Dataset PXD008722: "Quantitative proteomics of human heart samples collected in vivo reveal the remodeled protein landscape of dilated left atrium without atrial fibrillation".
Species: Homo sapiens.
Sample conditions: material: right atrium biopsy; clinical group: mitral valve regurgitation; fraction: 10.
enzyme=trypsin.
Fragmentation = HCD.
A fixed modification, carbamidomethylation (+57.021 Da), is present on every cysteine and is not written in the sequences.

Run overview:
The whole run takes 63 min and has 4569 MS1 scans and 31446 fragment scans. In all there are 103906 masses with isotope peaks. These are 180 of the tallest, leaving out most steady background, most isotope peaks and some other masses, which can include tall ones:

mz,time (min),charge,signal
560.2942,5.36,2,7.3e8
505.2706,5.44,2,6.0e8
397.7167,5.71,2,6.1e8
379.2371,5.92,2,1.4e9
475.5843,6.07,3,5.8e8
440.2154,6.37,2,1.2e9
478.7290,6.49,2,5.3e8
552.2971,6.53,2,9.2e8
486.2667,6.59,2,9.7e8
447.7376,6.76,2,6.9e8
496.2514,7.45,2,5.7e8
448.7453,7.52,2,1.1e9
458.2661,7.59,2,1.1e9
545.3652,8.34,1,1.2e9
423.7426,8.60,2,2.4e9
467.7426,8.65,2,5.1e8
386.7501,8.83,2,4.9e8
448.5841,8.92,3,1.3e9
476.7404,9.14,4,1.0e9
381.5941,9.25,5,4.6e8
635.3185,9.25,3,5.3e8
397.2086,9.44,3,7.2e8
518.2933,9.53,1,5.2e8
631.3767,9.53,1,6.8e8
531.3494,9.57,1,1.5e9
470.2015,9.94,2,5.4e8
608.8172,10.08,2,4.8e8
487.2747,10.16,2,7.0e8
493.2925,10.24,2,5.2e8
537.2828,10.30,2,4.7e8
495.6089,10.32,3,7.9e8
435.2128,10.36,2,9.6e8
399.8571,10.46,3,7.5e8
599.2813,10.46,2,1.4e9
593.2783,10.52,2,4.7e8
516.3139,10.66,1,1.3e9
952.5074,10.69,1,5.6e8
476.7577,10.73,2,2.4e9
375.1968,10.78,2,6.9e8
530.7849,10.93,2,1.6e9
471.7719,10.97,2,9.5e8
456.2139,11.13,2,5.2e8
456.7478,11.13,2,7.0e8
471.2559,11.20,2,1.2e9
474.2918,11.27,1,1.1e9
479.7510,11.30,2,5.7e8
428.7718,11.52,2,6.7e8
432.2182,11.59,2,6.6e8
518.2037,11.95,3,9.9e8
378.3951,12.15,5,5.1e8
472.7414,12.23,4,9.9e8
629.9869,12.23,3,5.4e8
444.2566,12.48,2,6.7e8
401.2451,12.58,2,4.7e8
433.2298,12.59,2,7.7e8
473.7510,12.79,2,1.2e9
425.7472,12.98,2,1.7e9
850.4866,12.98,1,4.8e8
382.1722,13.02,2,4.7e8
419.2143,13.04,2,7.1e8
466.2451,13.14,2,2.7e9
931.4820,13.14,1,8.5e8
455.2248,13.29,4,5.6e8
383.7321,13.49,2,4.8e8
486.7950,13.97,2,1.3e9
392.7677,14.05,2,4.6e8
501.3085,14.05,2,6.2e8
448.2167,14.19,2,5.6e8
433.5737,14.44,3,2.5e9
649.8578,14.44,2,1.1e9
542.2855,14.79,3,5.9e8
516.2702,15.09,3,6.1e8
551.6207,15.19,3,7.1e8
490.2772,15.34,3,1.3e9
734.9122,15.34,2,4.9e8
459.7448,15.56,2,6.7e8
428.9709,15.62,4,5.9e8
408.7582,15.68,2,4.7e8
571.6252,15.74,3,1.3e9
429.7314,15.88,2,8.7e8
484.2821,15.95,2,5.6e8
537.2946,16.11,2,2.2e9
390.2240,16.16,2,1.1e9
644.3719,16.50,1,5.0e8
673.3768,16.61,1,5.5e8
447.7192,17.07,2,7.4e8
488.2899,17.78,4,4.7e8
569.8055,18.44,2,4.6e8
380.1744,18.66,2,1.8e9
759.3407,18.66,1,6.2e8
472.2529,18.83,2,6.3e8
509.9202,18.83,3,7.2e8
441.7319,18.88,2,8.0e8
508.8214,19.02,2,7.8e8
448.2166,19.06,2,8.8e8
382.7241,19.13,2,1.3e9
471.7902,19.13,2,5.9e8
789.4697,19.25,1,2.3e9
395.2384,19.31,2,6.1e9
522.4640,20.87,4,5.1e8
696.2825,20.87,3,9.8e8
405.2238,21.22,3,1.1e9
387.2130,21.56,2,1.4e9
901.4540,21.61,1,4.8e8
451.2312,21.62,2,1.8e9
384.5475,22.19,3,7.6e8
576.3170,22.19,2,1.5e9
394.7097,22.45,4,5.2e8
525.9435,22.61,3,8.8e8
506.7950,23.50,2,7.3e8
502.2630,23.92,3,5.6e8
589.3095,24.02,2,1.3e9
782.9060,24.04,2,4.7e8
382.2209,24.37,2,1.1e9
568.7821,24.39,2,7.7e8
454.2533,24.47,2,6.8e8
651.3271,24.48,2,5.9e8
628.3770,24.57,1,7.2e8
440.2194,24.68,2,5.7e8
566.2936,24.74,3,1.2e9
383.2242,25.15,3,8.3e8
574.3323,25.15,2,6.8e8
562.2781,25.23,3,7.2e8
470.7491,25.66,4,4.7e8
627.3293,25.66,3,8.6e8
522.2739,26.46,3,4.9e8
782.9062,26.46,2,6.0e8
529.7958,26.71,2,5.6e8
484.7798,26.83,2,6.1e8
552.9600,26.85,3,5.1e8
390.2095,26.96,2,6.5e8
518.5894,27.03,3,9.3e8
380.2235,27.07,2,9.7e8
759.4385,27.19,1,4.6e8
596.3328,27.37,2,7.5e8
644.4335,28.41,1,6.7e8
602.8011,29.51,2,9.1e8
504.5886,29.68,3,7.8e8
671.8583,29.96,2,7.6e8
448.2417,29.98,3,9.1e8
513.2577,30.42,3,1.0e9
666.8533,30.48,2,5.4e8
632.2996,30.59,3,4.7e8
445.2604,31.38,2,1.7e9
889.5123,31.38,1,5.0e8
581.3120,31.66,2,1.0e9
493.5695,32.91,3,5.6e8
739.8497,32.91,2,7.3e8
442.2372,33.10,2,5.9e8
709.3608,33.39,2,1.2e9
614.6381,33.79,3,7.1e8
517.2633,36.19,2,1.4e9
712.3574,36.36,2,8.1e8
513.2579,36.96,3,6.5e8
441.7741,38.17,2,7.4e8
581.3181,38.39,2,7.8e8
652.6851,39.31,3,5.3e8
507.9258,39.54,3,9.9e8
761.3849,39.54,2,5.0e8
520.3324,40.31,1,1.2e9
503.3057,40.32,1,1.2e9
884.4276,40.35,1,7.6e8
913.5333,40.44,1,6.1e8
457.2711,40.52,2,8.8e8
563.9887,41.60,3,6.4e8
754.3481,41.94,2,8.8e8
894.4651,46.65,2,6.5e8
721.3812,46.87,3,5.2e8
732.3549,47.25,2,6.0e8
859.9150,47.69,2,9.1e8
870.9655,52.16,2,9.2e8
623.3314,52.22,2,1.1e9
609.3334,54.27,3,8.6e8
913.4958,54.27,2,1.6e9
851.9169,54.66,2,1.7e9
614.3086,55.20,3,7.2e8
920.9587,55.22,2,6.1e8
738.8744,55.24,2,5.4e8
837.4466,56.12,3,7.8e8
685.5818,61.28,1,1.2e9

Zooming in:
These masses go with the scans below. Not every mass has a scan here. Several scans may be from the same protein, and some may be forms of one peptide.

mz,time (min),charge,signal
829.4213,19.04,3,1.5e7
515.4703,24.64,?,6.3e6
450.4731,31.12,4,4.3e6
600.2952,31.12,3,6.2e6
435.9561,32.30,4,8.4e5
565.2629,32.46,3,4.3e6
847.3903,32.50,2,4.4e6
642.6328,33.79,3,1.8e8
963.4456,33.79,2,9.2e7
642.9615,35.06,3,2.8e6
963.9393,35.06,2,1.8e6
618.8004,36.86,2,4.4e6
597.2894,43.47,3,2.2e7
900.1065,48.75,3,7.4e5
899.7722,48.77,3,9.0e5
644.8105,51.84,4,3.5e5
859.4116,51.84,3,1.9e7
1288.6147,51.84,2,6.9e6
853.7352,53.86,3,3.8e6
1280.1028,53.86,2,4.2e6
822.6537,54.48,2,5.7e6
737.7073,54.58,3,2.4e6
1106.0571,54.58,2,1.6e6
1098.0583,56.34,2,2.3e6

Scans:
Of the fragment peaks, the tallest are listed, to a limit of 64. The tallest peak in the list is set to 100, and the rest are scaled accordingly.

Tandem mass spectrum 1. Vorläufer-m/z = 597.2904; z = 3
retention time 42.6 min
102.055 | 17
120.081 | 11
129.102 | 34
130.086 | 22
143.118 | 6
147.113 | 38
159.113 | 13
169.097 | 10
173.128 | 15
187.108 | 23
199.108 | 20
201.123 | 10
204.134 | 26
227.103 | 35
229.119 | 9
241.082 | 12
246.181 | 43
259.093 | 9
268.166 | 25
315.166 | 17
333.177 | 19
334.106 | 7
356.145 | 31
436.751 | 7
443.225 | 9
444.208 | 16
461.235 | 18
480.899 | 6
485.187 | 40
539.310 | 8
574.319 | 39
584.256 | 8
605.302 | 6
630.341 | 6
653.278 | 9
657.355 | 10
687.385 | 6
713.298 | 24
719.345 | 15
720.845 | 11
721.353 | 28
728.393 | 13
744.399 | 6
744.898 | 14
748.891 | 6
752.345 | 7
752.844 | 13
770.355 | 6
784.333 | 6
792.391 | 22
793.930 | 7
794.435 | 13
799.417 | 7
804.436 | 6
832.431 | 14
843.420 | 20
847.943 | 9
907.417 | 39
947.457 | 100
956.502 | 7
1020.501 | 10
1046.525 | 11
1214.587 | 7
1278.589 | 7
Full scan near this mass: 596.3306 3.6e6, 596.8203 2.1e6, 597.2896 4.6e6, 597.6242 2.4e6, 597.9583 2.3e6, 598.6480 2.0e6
Shortlist:
* VSVPEEELDAM(ox)LQEGK (very strong, 99%)
Marked peaks: 147.113 = y1, 204.134 = y2, 333.177 = y3, 461.235 = y4, 574.319 = y5, 721.353 = y6, 792.391 = y7, 907.417 = y8, 1020.501 = y9, 1278.589 = y11, 752.844 = y13 2+, 187.108 = b2, 770.355 = b7, 129.102 = y1-H2O, 130.086 = y1-NH3, 315.166 = y3-H2O, 443.225 = y4-H2O, 444.208 = y4-NH3, 657.355 = y6-CH4SO, 728.393 = y7-CH4SO, 843.420 = y8-CH4SO, 956.502 = y9-CH4SO, 1214.587 = y11-CH4SO, 720.845 = y13-CH4SO 2+, 169.097 = b2-H2O, 268.166 = b3-H2O, 752.345 = b7-H2O, 159.113 = a2, 334.106 = internal DAM(ox), 356.145 = internal PEE, 485.187 = internal PEEE, 713.298 = internal PEEELD, 102.055 = immonium E

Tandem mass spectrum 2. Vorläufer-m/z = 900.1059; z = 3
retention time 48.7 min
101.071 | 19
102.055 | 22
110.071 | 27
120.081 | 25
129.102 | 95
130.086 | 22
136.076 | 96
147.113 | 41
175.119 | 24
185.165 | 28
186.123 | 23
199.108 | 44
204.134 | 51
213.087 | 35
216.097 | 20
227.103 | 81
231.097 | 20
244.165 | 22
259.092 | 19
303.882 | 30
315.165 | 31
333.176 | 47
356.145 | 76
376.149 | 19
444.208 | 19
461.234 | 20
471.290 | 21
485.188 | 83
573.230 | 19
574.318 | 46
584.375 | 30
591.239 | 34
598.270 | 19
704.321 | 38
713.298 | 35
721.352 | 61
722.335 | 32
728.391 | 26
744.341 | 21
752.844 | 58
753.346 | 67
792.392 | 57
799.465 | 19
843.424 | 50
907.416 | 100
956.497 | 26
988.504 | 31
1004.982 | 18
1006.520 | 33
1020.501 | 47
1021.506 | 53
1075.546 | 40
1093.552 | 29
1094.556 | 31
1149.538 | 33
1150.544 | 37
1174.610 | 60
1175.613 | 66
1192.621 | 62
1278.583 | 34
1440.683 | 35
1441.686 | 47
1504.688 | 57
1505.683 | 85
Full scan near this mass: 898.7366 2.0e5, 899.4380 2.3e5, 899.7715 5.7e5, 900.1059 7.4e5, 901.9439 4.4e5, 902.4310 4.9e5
Shortlist:
* ETYSQLGKVSVPEEELDAM(ox)LQEGK as its M+2 isotope (very strong, 99%)
Marked peaks: 147.113 = y1, 204.134 = y2, 333.176 = y3, 461.234 = y4, 574.318 = y5, 721.352 = y6, 792.392 = y7, 907.416 = y8, 1020.501 = y9, 1149.538 = y10, 1278.583 = y11, 704.321 = y12 2+, 1504.688 = y13, 752.844 = y13 2+, 231.097 = b2, 722.335 = b6, 1006.520 = b9, 1093.552 = b10, 1192.621 = b11, 129.102 = y1-H2O, 130.086 = y1-NH3, 186.123 = y2-H2O, 315.165 = y3-H2O, 444.208 = y4-NH3, 728.391 = y7-CH4SO, 843.424 = y8-CH4SO, 956.497 = y9-CH4SO, 1440.683 = y13-CH4SO, 213.087 = b2-H2O, 376.149 = b3-H2O, 591.239 = b5-H2O, 988.504 = b9-H2O, 1075.546 = b10-H2O, 1174.610 = b11-H2O, 102.055 = a1, 199.108 = internal PE-CO, 216.097 = internal SQ, 227.103 = internal PE, 259.092 = internal EE, 356.145 = internal PEE, 485.188 = internal PEEE, 598.270 = internal PEEEL, 713.298 = internal PEEELD, 101.071 = immonium Q, 136.076 = immonium Y, 753.346 = y13 2+ iso1, 1021.506 = y9 iso1, 1094.556 = b10 iso1, 1150.544 = y10 iso1, 1175.613 = b11-H2O iso1, 1441.686 = y13-CH4SO iso1, 1505.683 = y13 iso1

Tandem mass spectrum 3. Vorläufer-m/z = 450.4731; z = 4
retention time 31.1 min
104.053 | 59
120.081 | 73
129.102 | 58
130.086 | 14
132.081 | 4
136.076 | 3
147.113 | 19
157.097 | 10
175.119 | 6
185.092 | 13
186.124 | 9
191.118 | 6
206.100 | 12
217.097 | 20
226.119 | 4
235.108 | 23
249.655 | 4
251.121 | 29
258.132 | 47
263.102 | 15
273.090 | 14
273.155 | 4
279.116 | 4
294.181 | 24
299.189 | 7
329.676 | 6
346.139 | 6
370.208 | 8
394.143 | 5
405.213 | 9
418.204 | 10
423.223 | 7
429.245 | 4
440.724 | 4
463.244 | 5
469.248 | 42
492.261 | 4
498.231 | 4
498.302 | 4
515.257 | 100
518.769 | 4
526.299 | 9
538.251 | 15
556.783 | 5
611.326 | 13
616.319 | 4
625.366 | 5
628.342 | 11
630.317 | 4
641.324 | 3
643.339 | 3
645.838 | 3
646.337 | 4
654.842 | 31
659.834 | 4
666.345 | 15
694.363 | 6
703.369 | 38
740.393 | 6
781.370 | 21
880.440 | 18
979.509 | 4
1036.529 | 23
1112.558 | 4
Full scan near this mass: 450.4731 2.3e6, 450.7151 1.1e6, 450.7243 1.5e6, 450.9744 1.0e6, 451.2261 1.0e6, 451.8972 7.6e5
Shortlist:
* MFDPSGKGVVN(deam)KDEFK (very strong, 99%)
Marked peaks: 147.113 = y1, 294.181 = y2, 423.223 = y3, 538.251 = y4, 666.345 = y5, 781.370 = y6, 880.440 = y7, 440.724 = y7 2+, 979.509 = y8, 1036.529 = y9, 518.769 = y9 2+, 611.326 = y11 2+, 654.842 = y12 2+, 703.369 = y13 2+, 469.248 = y13 3+, 279.116 = b2, 394.143 = b3, 129.102 = y1-H2O, 130.086 = y1-NH3, 405.213 = y3-H2O, 645.838 = y12-H2O 2+, 694.363 = y13-H2O 2+, 251.121 = a2, 157.097 = internal GV, 185.092 = internal PS, 186.124 = internal GK, 235.108 = internal FD-CO, 263.102 = internal FD, 273.155 = internal SGK, 370.208 = internal PSGK, 526.299 = internal PSGKGV, 104.053 = immonium M, 120.081 = immonium F, 646.337 = y12-H2O 2+ iso1

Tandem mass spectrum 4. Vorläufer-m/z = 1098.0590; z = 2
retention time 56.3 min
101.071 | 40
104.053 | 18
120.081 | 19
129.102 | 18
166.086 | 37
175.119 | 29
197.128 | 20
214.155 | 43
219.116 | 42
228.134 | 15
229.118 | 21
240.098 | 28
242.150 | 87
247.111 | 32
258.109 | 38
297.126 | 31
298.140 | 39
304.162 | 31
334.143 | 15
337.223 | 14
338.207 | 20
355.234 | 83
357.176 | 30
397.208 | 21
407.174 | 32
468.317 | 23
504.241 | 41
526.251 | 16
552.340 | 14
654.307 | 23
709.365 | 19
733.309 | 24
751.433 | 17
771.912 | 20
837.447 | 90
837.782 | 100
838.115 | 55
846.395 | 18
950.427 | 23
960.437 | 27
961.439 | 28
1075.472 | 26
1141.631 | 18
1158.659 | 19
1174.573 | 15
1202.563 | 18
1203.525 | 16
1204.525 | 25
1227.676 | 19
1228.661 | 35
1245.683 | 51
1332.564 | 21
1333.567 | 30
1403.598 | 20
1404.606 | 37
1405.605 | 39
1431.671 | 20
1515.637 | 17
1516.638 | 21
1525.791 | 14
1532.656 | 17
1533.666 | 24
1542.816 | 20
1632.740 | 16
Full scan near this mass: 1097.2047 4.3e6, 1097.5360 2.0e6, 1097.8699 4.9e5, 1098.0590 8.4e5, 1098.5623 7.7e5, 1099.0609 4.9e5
Shortlist:
* QLLLTQADKFSPAEVEQMF (strong, 90%)
Marked peaks: 166.086 = y1, 297.126 = y2, 950.427 = y8, 242.150 = b2, 355.234 = b3, 468.317 = b4, 1158.659 = b10, 1245.683 = b11, 1542.816 = b14, 771.912 = b14 2+, 407.174 = y3-H2O, 337.223 = b3-H2O, 338.207 = b3-NH3, 552.340 = b5-NH3, 751.433 = b7-NH3, 1141.631 = b10-NH3, 1227.676 = b11-H2O, 1228.661 = b11-NH3, 1525.791 = b14-NH3, 101.071 = a1, 214.155 = a2, 298.140 = internal PAE, 357.176 = internal VEQ, 397.208 = internal PAEV, 526.251 = internal PAEVE, 654.307 = internal PAEVEQ, 104.053 = immonium M, 120.081 = immonium F

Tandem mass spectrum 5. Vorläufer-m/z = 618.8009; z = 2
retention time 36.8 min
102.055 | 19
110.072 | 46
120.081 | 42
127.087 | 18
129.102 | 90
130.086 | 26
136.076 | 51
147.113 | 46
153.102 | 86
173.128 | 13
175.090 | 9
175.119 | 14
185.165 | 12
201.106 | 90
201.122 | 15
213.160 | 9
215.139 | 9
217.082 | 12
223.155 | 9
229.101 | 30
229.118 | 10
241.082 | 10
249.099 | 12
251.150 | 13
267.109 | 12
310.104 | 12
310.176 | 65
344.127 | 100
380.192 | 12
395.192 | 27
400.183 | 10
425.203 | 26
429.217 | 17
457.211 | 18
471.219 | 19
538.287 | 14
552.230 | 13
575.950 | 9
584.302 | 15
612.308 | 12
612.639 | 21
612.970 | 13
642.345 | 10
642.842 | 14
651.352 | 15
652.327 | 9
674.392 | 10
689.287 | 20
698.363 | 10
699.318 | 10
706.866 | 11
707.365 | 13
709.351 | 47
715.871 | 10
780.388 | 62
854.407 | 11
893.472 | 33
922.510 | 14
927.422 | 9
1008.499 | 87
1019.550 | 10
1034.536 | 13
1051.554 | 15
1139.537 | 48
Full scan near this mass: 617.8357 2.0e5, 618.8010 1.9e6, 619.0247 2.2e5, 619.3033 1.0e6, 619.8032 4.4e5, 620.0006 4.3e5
Shortlist:
* PMDLAGNIDYK (very strong, 99%)
Marked peaks: 147.113 = y1, 310.176 = y2, 425.203 = y3, 538.287 = y4, 652.327 = y5, 709.351 = y6, 780.388 = y7, 893.472 = y8, 1008.499 = y9, 1139.537 = y10, 229.101 = b2, 344.127 = b3, 457.211 = b4, 699.318 = b7, 927.422 = b9, 129.102 = y1-H2O, 130.086 = y1-NH3, 201.106 = a2, 429.217 = a4, 201.122 = internal DL-CO, 229.118 = internal DL, 400.183 = internal GNID, 136.076 = immonium Y

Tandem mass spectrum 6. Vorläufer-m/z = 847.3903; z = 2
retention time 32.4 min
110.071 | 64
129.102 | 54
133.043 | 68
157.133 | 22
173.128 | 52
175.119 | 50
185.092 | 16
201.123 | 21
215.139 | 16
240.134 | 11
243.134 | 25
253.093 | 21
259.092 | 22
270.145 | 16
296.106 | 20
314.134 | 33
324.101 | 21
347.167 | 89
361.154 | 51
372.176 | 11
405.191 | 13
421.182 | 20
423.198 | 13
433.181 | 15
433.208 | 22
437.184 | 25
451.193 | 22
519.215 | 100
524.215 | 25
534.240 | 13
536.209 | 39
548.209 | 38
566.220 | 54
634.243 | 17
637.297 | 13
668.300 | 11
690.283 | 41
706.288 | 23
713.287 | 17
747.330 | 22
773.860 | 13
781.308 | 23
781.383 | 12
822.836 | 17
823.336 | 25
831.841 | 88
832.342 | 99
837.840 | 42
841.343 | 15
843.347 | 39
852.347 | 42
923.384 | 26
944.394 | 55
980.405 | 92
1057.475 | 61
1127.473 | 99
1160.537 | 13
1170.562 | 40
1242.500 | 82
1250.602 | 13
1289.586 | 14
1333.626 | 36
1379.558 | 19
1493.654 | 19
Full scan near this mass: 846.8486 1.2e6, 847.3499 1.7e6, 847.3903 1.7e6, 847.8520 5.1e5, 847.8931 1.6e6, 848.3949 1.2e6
Shortlist:
* SLCYIITHGDEKEE (very strong, 99%)
Marked peaks: 534.240 = y4, 706.288 = y6, 843.347 = y7, 944.394 = y8, 1057.475 = y9, 1170.562 = y10, 1333.626 = y11, 1493.654 = y12, 747.330 = y12 2+, 201.123 = b2, 361.154 = b3, 524.215 = b4, 637.297 = b5, 1160.537 = b10, 1289.586 = b11, 773.860 = b13 2+, 259.092 = y2-H2O, 173.128 = a2, 437.184 = internal LCY, 110.071 = immonium H, 133.043 = immonium C(cam)

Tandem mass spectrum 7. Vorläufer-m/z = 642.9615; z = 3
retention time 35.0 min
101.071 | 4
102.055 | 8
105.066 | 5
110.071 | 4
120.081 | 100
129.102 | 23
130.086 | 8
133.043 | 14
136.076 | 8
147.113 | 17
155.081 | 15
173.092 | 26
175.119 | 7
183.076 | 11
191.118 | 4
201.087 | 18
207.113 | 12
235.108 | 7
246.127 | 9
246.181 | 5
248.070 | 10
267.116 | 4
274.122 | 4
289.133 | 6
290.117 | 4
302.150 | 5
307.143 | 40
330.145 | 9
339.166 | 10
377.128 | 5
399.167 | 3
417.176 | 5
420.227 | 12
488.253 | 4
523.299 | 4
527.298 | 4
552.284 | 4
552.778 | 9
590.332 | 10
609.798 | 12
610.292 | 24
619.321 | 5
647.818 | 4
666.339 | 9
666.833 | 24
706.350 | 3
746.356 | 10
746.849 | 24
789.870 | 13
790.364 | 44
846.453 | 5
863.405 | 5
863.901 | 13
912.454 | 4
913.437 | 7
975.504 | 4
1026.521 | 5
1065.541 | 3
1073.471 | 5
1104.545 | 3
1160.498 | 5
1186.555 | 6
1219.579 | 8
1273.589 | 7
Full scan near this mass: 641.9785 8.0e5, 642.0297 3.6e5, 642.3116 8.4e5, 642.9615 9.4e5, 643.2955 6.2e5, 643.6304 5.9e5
Shortlist:
* EAFSCIDQ(deam)NRDGIICK (strong, 95%)
Marked peaks: 147.113 = y1, 307.143 = y2, 420.227 = y3, 590.332 = y5, 975.504 = y8, 488.253 = y8 2+, 1104.545 = y9, 552.778 = y9 2+, 1219.579 = y10, 610.292 = y10 2+, 666.833 = y11 2+, 746.849 = y12 2+, 790.364 = y13 2+, 863.901 = y14 2+, 201.087 = b2, 129.102 = y1-H2O, 130.086 = y1-NH3, 289.133 = y2-H2O, 290.117 = y2-NH3, 183.076 = b2-H2O, 330.145 = b3-H2O, 417.176 = b4-H2O, 102.055 = a1, 173.092 = a2, 207.113 = internal FS-CO, 235.108 = internal FS, 246.127 = internal CI-CO, 248.070 = internal SC, 274.122 = internal CI, 120.081 = immonium F, 133.043 = immonium C(cam)

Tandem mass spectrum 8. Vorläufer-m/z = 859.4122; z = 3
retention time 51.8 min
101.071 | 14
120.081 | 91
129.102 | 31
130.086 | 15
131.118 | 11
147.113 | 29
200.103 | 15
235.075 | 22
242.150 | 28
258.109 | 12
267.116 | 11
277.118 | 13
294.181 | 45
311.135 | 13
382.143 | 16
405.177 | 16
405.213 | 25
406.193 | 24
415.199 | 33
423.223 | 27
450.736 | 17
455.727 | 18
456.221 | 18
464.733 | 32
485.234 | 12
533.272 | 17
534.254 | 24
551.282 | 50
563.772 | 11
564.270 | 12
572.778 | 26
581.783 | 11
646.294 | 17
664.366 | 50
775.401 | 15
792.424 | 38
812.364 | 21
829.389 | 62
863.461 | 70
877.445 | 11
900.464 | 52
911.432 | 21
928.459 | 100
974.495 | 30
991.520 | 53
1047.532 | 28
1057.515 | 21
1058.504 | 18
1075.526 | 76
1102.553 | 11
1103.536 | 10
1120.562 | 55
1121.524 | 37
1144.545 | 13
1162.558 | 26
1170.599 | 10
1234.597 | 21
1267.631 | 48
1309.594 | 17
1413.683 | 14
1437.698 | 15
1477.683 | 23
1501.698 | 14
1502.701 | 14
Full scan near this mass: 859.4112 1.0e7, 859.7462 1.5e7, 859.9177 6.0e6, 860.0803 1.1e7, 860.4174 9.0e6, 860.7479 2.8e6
Shortlist:
* QAQRGSSNVFSM(ox)FEQAQIQEFK (very strong, 99%)
Marked peaks: 147.113 = y1, 294.181 = y2, 423.223 = y3, 551.282 = y4, 664.366 = y5, 792.424 = y6, 863.461 = y7, 991.520 = y8, 1120.562 = y9, 1267.631 = y10, 1501.698 = y12, 200.103 = b2, 829.389 = b8, 415.199 = b8 2+, 928.459 = b9, 464.733 = b9 2+, 1075.526 = b10, 1162.558 = b11, 581.783 = b11 2+, 1309.594 = b12, 129.102 = y1-H2O, 130.086 = y1-NH3, 405.213 = y3-H2O, 406.193 = y3-NH3, 533.272 = y4-H2O, 534.254 = y4-NH3, 775.401 = y6-NH3, 974.495 = y8-NH3, 1102.553 = y9-H2O, 1103.536 = y9-NH3, 1437.698 = y12-CH4SO, 311.135 = b3-NH3, 812.364 = b8-NH3, 911.432 = b9-NH3, 455.727 = b9-H2O 2+, 456.221 = b9-NH3 2+, 1057.515 = b10-H2O, 1058.504 = b10-NH3, 1144.545 = b11-H2O, 572.778 = b11-H2O 2+, 646.294 = b12-H2O 2+, 101.071 = a1, 900.464 = a9, 1047.532 = a10, 235.075 = internal SM(ox), 258.109 = internal EQ, 277.118 = internal FE, 382.143 = internal FSM(ox), 405.177 = internal FEQ, 120.081 = immonium F, 1502.701 = y12 iso1
Probably mixed in: LQNEIEDLM(ox)VDVER (2+, m/z 859.92): 242.150 = b2, 485.234 = b4, 877.445 = y7, 1234.597 = y10, 1477.683 = y12

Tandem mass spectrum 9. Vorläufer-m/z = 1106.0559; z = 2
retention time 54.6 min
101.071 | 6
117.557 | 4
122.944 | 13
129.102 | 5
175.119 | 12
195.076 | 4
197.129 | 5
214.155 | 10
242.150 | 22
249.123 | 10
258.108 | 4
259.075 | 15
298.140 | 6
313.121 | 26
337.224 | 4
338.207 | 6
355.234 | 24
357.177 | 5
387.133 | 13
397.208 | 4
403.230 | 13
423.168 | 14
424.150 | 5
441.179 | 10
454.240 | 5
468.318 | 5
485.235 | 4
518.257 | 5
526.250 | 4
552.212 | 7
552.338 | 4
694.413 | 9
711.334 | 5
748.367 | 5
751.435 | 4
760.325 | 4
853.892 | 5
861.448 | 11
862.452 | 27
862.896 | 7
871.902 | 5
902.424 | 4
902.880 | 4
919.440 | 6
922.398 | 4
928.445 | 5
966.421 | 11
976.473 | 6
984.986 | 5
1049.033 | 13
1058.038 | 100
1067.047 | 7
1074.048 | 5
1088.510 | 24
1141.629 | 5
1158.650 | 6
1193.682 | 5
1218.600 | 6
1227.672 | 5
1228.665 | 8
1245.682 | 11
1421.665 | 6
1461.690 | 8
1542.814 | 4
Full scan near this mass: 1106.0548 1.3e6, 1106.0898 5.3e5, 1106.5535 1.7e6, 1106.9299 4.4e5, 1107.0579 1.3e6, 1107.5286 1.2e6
Against scan 4, the neutral mass is about 15.99 Da heavier. The peaks in common include scan 4's b2, b3, b4, b10, b11 and b14. Shifted by that mass: that scan's y2 to 313.121, y8 to 966.421.
Shortlist:
* QLLLTQADKFSPAEVEQM(ox)F (strong, 90%)
Marked peaks: 313.121 = y2, 441.179 = y3, 966.421 = y8, 242.150 = b2, 355.234 = b3, 468.318 = b4, 1158.650 = b10, 1245.682 = b11, 1542.814 = b14, 249.123 = y2-CH4SO, 423.168 = y3-H2O, 424.150 = y3-NH3, 552.212 = y4-H2O, 902.424 = y8-CH4SO, 976.473 = y17-H2O 2+, 337.224 = b3-H2O, 338.207 = b3-NH3, 552.338 = b5-NH3, 751.435 = b7-NH3, 1141.629 = b10-NH3, 1227.672 = b11-H2O, 1228.665 = b11-NH3, 101.071 = a1, 214.155 = a2, 1074.048 = precursor-CH4SO 2+, 298.140 = internal PAE, 357.177 = internal VEQ, 397.208 = internal PAEV, 526.250 = internal PAEVE

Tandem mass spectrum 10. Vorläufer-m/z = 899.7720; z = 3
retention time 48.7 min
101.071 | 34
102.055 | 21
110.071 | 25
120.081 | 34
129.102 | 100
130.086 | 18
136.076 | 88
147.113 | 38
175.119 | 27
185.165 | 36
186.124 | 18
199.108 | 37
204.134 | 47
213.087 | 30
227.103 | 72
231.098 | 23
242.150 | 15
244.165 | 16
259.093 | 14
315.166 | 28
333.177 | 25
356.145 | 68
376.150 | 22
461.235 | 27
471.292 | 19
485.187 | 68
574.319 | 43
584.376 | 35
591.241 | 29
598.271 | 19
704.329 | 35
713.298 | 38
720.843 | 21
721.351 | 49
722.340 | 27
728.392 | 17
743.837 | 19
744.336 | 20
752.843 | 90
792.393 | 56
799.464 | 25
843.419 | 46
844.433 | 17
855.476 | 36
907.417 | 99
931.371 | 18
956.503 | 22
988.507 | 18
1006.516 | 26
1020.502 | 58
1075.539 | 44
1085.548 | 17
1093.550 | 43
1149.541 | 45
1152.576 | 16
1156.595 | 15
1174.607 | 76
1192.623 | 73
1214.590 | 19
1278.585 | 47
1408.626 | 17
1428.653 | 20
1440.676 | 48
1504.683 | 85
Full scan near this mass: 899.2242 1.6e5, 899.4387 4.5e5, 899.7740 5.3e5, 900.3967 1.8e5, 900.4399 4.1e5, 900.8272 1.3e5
Shortlist:
* ETYSQLGKVSVPEEELDAM(ox)LQEGK as its M+1 isotope (very strong, 99%)
Marked peaks: 147.113 = y1, 204.134 = y2, 333.177 = y3, 461.235 = y4, 574.319 = y5, 721.351 = y6, 792.393 = y7, 907.417 = y8, 1020.502 = y9, 1149.541 = y10, 1278.585 = y11, 1504.683 = y13, 752.843 = y13 2+, 231.098 = b2, 722.340 = b6, 1006.516 = b9, 1093.550 = b10, 1192.623 = b11, 129.102 = y1-H2O, 130.086 = y1-NH3, 186.124 = y2-H2O, 315.166 = y3-H2O, 728.392 = y7-CH4SO, 843.419 = y8-CH4SO, 956.503 = y9-CH4SO, 1085.548 = y10-CH4SO, 1214.590 = y11-CH4SO, 1440.676 = y13-CH4SO, 720.843 = y13-CH4SO 2+, 743.837 = y13-H2O 2+, 744.336 = y13-NH3 2+, 213.087 = b2-H2O, 376.150 = b3-H2O, 591.241 = b5-H2O, 988.507 = b9-H2O, 1075.539 = b10-H2O, 1174.607 = b11-H2O, 102.055 = a1, 199.108 = internal PE-CO, 227.103 = internal PE, 242.150 = internal QL, 259.093 = internal EE, 356.145 = internal PEE, 485.187 = internal PEEE, 598.271 = internal PEEEL, 713.298 = internal PEEELD, 101.071 = immonium Q, 136.076 = immonium Y

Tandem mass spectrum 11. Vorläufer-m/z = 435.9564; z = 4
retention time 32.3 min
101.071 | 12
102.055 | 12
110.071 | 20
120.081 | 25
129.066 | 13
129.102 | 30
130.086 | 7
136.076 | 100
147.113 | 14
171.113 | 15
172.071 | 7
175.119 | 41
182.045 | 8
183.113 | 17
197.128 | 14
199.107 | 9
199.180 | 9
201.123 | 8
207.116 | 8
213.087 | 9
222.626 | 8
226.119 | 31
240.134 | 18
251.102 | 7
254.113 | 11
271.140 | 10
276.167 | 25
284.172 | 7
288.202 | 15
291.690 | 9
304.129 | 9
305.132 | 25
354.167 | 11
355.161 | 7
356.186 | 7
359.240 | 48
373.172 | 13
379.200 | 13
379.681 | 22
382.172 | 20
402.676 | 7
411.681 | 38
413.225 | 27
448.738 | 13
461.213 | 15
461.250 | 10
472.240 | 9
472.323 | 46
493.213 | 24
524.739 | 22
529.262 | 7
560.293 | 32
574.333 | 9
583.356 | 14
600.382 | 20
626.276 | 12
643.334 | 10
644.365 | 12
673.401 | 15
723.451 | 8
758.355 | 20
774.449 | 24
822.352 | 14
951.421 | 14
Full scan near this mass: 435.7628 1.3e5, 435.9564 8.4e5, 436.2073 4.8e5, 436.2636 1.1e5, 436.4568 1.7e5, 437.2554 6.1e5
Shortlist:
* DKEVGNLYDM(ox)FHTR (very strong, 99%)
Marked peaks: 175.119 = y1, 276.167 = y2, 413.225 = y3, 207.116 = y3 2+, 560.293 = y4, 354.167 = y5 2+, 822.352 = y6, 411.681 = y6 2+, 493.213 = y7 2+, 373.172 = b3, 472.240 = b4, 529.262 = b5, 643.334 = y5-CH4SO, 758.355 = y6-CH4SO, 379.681 = y6-CH4SO 2+, 402.676 = y6-H2O 2+, 461.213 = y7-CH4SO 2+, 226.119 = b2-H2O, 355.161 = b3-H2O, 626.276 = b6-NH3, 172.071 = internal GN, 271.140 = internal VGN, 102.055 = immonium E, 110.071 = immonium H, 120.081 = immonium F, 136.076 = immonium Y

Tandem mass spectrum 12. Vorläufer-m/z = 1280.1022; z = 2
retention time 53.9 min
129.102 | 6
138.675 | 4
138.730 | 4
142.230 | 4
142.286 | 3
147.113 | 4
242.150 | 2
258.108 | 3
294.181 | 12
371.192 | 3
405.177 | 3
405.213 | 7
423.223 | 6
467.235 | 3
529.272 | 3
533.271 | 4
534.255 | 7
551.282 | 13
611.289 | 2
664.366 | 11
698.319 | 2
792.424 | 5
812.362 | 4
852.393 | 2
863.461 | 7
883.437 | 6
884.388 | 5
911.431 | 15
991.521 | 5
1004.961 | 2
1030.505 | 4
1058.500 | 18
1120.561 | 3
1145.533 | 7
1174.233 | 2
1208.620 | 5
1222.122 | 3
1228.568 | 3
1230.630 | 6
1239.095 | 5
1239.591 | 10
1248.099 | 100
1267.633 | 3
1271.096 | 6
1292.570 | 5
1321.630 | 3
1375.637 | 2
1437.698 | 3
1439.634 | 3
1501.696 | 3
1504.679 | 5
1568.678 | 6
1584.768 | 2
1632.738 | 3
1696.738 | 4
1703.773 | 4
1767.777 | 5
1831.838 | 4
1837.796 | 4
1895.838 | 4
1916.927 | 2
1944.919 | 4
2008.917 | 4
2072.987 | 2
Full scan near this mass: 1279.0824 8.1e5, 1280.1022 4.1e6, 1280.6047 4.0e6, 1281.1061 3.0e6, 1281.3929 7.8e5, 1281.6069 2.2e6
Against scan 8, this peptide measures about 17.02 Da lighter. Shared peaks include that scan's y4, y5, y6, y7, y8, y9, y10 and y12. Shifted by that mass: scan 8's b8 to 812.362, b9 to 911.431, b10 to 1058.500, b11 to 1145.533, b12 to 1292.570.
Shortlist:
* (pyro)-QAQRGSSNVFSM(ox)FEQAQIQEFK (very strong, 99%)
Marked peaks: 147.113 = y1, 294.181 = y2, 423.223 = y3, 551.282 = y4, 664.366 = y5, 792.424 = y6, 863.461 = y7, 991.521 = y8, 1120.561 = y9, 1267.633 = y10, 1501.696 = y12, 467.235 = b4, 611.289 = b6, 698.319 = b7, 812.362 = b8, 911.431 = b9, 1058.500 = b10, 1145.533 = b11, 1292.570 = b12, 1439.634 = b13, 1568.678 = b14, 1696.738 = b15, 1767.777 = b16, 884.388 = b16 2+, 1895.838 = b17, 2008.917 = b18, 1004.961 = b18 2+, 129.102 = y1-H2O, 405.213 = y3-H2O, 533.271 = y4-H2O, 534.255 = y4-NH3, 1437.698 = y12-CH4SO, 1584.768 = y13-CH4SO, 1228.568 = b12-CH4SO, 1375.637 = b13-CH4SO, 1504.679 = b14-CH4SO, 1632.738 = b15-CH4SO, 1703.773 = b16-CH4SO, 1831.838 = b17-CH4SO, 1944.919 = b18-CH4SO, 2072.987 = b19-CH4SO, 883.437 = a9, 1030.505 = a10, 1248.099 = precursor-CH4SO 2+, 1271.096 = precursor-H2O 2+, 242.150 = internal QI, 258.108 = internal EQ, 371.192 = internal IQE, 405.177 = internal FEQ

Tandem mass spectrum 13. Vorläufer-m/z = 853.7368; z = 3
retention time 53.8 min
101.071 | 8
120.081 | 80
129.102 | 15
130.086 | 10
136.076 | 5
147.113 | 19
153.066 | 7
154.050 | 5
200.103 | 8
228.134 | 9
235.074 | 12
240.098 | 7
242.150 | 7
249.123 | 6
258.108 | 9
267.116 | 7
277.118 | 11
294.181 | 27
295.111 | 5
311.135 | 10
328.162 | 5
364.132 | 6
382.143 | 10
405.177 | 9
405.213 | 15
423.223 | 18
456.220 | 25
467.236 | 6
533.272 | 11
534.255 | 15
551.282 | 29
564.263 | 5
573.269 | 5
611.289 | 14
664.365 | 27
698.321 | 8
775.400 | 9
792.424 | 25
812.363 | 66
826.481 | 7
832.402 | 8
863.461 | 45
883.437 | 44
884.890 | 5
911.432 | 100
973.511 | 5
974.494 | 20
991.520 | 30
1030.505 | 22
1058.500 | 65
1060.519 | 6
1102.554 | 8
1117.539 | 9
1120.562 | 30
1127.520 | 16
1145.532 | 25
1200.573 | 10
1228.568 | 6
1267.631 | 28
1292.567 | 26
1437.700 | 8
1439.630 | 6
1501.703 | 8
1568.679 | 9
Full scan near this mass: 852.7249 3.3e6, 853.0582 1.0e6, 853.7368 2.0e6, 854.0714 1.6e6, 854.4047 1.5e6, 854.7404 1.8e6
Same neutral mass as scan 12, at another charge and at about the same time. Recurring here: that scan's y4, y5, y6, y7, y8, y9, y10 and y12.
Shortlist:
* (pyro)-QAQRGSSNVFSM(ox)FEQAQIQEFK (very strong, 99%)
Marked peaks: 147.113 = y1, 294.181 = y2, 423.223 = y3, 551.282 = y4, 664.365 = y5, 792.424 = y6, 863.461 = y7, 991.520 = y8, 1120.562 = y9, 1267.631 = y10, 1501.703 = y12, 311.135 = b3, 467.236 = b4, 611.289 = b6, 698.321 = b7, 812.363 = b8, 911.432 = b9, 456.220 = b9 2+, 1058.500 = b10, 1145.532 = b11, 573.269 = b11 2+, 1292.567 = b12, 1439.630 = b13, 1568.679 = b14, 129.102 = y1-H2O, 130.086 = y1-NH3, 405.213 = y3-H2O, 533.272 = y4-H2O, 534.255 = y4-NH3, 775.400 = y6-NH3, 973.511 = y8-H2O, 974.494 = y8-NH3, 1102.554 = y9-H2O, 1437.700 = y12-CH4SO, 1127.520 = b11-H2O, 564.263 = b11-H2O 2+, 1228.568 = b12-CH4SO, 883.437 = a9, 1030.505 = a10, 1117.539 = a11, 832.402 = precursor-CH4SO 3+, 200.103 = internal AQ, 235.074 = internal SM(ox), 240.098 = internal EQ-H2O, 242.150 = internal QI, 249.123 = internal FE-CO, 258.108 = internal EQ, 267.116 = internal M(ox)F-CO, 277.118 = internal FE, 295.111 = internal M(ox)F, 328.162 = internal QAQ, 364.132 = internal FSM(ox)-H2O, 382.143 = internal FSM(ox), 405.177 = internal FEQ, 101.071 = immonium Q, 120.081 = immonium F

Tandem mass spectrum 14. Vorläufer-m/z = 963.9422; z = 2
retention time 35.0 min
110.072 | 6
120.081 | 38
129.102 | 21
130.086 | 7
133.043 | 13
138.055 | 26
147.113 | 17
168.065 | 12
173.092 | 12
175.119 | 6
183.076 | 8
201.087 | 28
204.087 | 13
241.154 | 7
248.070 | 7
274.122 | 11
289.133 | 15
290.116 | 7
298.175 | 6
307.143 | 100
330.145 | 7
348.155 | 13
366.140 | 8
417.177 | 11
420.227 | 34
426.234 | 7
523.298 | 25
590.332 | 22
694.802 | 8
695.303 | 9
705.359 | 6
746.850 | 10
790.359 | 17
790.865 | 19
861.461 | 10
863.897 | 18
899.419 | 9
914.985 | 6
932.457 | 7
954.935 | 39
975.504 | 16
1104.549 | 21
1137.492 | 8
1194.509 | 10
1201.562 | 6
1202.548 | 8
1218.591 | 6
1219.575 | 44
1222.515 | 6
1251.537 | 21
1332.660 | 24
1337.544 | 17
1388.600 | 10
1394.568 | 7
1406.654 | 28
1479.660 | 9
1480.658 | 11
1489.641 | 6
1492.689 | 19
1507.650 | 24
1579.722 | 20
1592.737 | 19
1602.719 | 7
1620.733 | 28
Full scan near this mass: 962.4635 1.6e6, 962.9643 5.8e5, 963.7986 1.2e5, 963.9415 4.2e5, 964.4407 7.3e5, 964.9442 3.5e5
Same neutral mass as scan 7, at another charge and at about the same time. Recurring here: that scan's y3, y5, y8, y9, y10, y12 2+, y13 2+ and y14 2+.
Shortlist:
* EAFSCIDQ(deam)NRDGIICK (strong, 95%)
Marked peaks: 147.113 = y1, 307.143 = y2, 420.227 = y3, 590.332 = y5, 705.359 = y6, 861.461 = y7, 975.504 = y8, 1104.549 = y9, 1219.575 = y10, 1332.660 = y11, 1492.689 = y12, 746.850 = y12 2+, 1579.722 = y13, 790.359 = y13 2+, 863.897 = y14 2+, 899.419 = y15 2+, 201.087 = b2, 348.155 = b3, 1222.515 = b10, 1337.544 = b11, 1394.568 = b12, 1507.650 = b13, 1620.733 = b14, 129.102 = y1-H2O, 130.086 = y1-NH3, 289.133 = y2-H2O, 290.116 = y2-NH3, 1201.562 = y10-H2O, 1202.548 = y10-NH3, 183.076 = b2-H2O, 330.145 = b3-H2O, 417.177 = b4-H2O, 1489.641 = b13-H2O, 1602.719 = b14-H2O, 173.092 = a2, 1479.660 = a13, 1592.737 = a14, 954.935 = precursor-H2O 2+, 248.070 = internal SC, 274.122 = internal CI, 120.081 = immonium F, 133.043 = immonium C(cam), 790.865 = y13 2+ iso1, 1480.658 = a13 iso1

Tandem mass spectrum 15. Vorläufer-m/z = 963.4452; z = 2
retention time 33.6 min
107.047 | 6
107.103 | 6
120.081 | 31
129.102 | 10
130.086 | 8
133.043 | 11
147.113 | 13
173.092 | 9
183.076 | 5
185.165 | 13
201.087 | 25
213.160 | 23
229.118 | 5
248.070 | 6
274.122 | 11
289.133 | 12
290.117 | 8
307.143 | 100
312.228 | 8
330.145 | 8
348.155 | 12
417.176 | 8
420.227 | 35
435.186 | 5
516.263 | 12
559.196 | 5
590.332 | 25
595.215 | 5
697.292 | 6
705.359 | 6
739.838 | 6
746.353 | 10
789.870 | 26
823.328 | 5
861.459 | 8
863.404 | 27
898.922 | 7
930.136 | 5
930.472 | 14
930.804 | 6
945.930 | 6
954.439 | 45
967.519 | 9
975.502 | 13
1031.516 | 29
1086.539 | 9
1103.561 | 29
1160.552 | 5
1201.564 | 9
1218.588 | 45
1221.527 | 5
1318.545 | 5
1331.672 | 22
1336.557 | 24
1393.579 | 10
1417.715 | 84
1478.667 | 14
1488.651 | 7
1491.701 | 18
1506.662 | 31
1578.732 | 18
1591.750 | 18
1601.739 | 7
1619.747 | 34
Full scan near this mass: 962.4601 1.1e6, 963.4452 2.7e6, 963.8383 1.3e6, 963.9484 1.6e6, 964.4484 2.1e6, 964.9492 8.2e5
Relative to scan 7, the neutral mass is about 0.99 Da lighter. Shared peaks include that scan's b2, y1, y2, y3, y5 and y8. Moved by the same mass, divided by the ion's charge: that scan's y9 to 1103.561, y10 to 1218.588, y12 2+ to 746.353, y13 2+ to 789.870, y14 2+ to 863.404.
Shortlist:
* EAFSCIDQNRDGIICK (very strong, 99%)
Marked peaks: 147.113 = y1, 307.143 = y2, 420.227 = y3, 590.332 = y5, 705.359 = y6, 861.459 = y7, 975.502 = y8, 1103.561 = y9, 1218.588 = y10, 1331.672 = y11, 1491.701 = y12, 746.353 = y12 2+, 1578.732 = y13, 789.870 = y13 2+, 863.404 = y14 2+, 898.922 = y15 2+, 201.087 = b2, 348.155 = b3, 435.186 = b4, 595.215 = b5, 823.328 = b7, 1221.527 = b10, 1336.557 = b11, 1393.579 = b12, 697.292 = b12 2+, 1506.662 = b13, 1619.747 = b14, 129.102 = y1-H2O, 130.086 = y1-NH3, 289.133 = y2-H2O, 290.117 = y2-NH3, 1086.539 = y9-NH3, 1201.564 = y10-NH3, 183.076 = b2-H2O, 330.145 = b3-H2O, 417.176 = b4-H2O, 1318.545 = b11-H2O, 1488.651 = b13-H2O, 1601.739 = b14-H2O, 173.092 = a2, 1478.667 = a13, 1591.750 = a14, 954.439 = precursor-H2O 2+, 229.118 = internal ID, 248.070 = internal SC, 274.122 = internal CI, 120.081 = immonium F, 133.043 = immonium C(cam)

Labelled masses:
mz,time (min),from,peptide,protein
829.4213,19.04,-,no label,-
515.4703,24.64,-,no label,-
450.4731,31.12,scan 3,MFDPSGKGVVN(deam)KDEFK,MYL7
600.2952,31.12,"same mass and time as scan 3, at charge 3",MFDPSGKGVVN(deam)KDEFK,MYL7
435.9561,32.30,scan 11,DKEVGNLYDM(ox)FHTR,SAMHD1
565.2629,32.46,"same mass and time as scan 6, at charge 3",SLCYIITHGDEKEE,MYL7
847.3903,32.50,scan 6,SLCYIITHGDEKEE,MYL7
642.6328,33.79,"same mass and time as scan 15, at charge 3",EAFSCIDQNRDGIICK,MYL7
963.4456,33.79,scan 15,EAFSCIDQNRDGIICK,MYL7
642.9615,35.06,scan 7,EAFSCIDQ(deam)NRDGIICK,MYL7
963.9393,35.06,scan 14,EAFSCIDQ(deam)NRDGIICK,MYL7
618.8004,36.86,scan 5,PMDLAGNIDYK,MYL7
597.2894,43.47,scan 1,VSVPEEELDAM(ox)LQEGK,MYL7
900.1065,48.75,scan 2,ETYSQLGKVSVPEEELDAM(ox)LQEGK as its M+2 isotope,MYL7
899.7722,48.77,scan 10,ETYSQLGKVSVPEEELDAM(ox)LQEGK as its M+1 isotope,MYL7
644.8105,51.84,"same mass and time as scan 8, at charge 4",QAQRGSSNVFSM(ox)FEQAQIQEFK,MYL7
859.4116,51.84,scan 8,QAQRGSSNVFSM(ox)FEQAQIQEFK,MYL7
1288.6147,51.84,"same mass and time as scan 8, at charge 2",QAQRGSSNVFSM(ox)FEQAQIQEFK,MYL7
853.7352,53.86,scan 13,(pyro)-QAQRGSSNVFSM(ox)FEQAQIQEFK,MYL7
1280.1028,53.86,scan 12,(pyro)-QAQRGSSNVFSM(ox)FEQAQIQEFK,MYL7
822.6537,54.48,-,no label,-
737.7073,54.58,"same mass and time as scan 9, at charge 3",QLLLTQADKFSPAEVEQM(ox)F,MYL7
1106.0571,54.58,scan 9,QLLLTQADKFSPAEVEQM(ox)F,MYL7
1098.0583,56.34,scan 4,QLLLTQADKFSPAEVEQMF,MYL7

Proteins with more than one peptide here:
- Scans 1, 2, 3, 4, 5, 6, 7, 8, 9, 10, 12, 13, 14 and 15: 8 peptides of Myosin regulatory light chain 2, atrial isoform (MYL7, Q01449). These scans cover residues 17-54, 59-82, 113-147 and 151-175 of its 175 residues.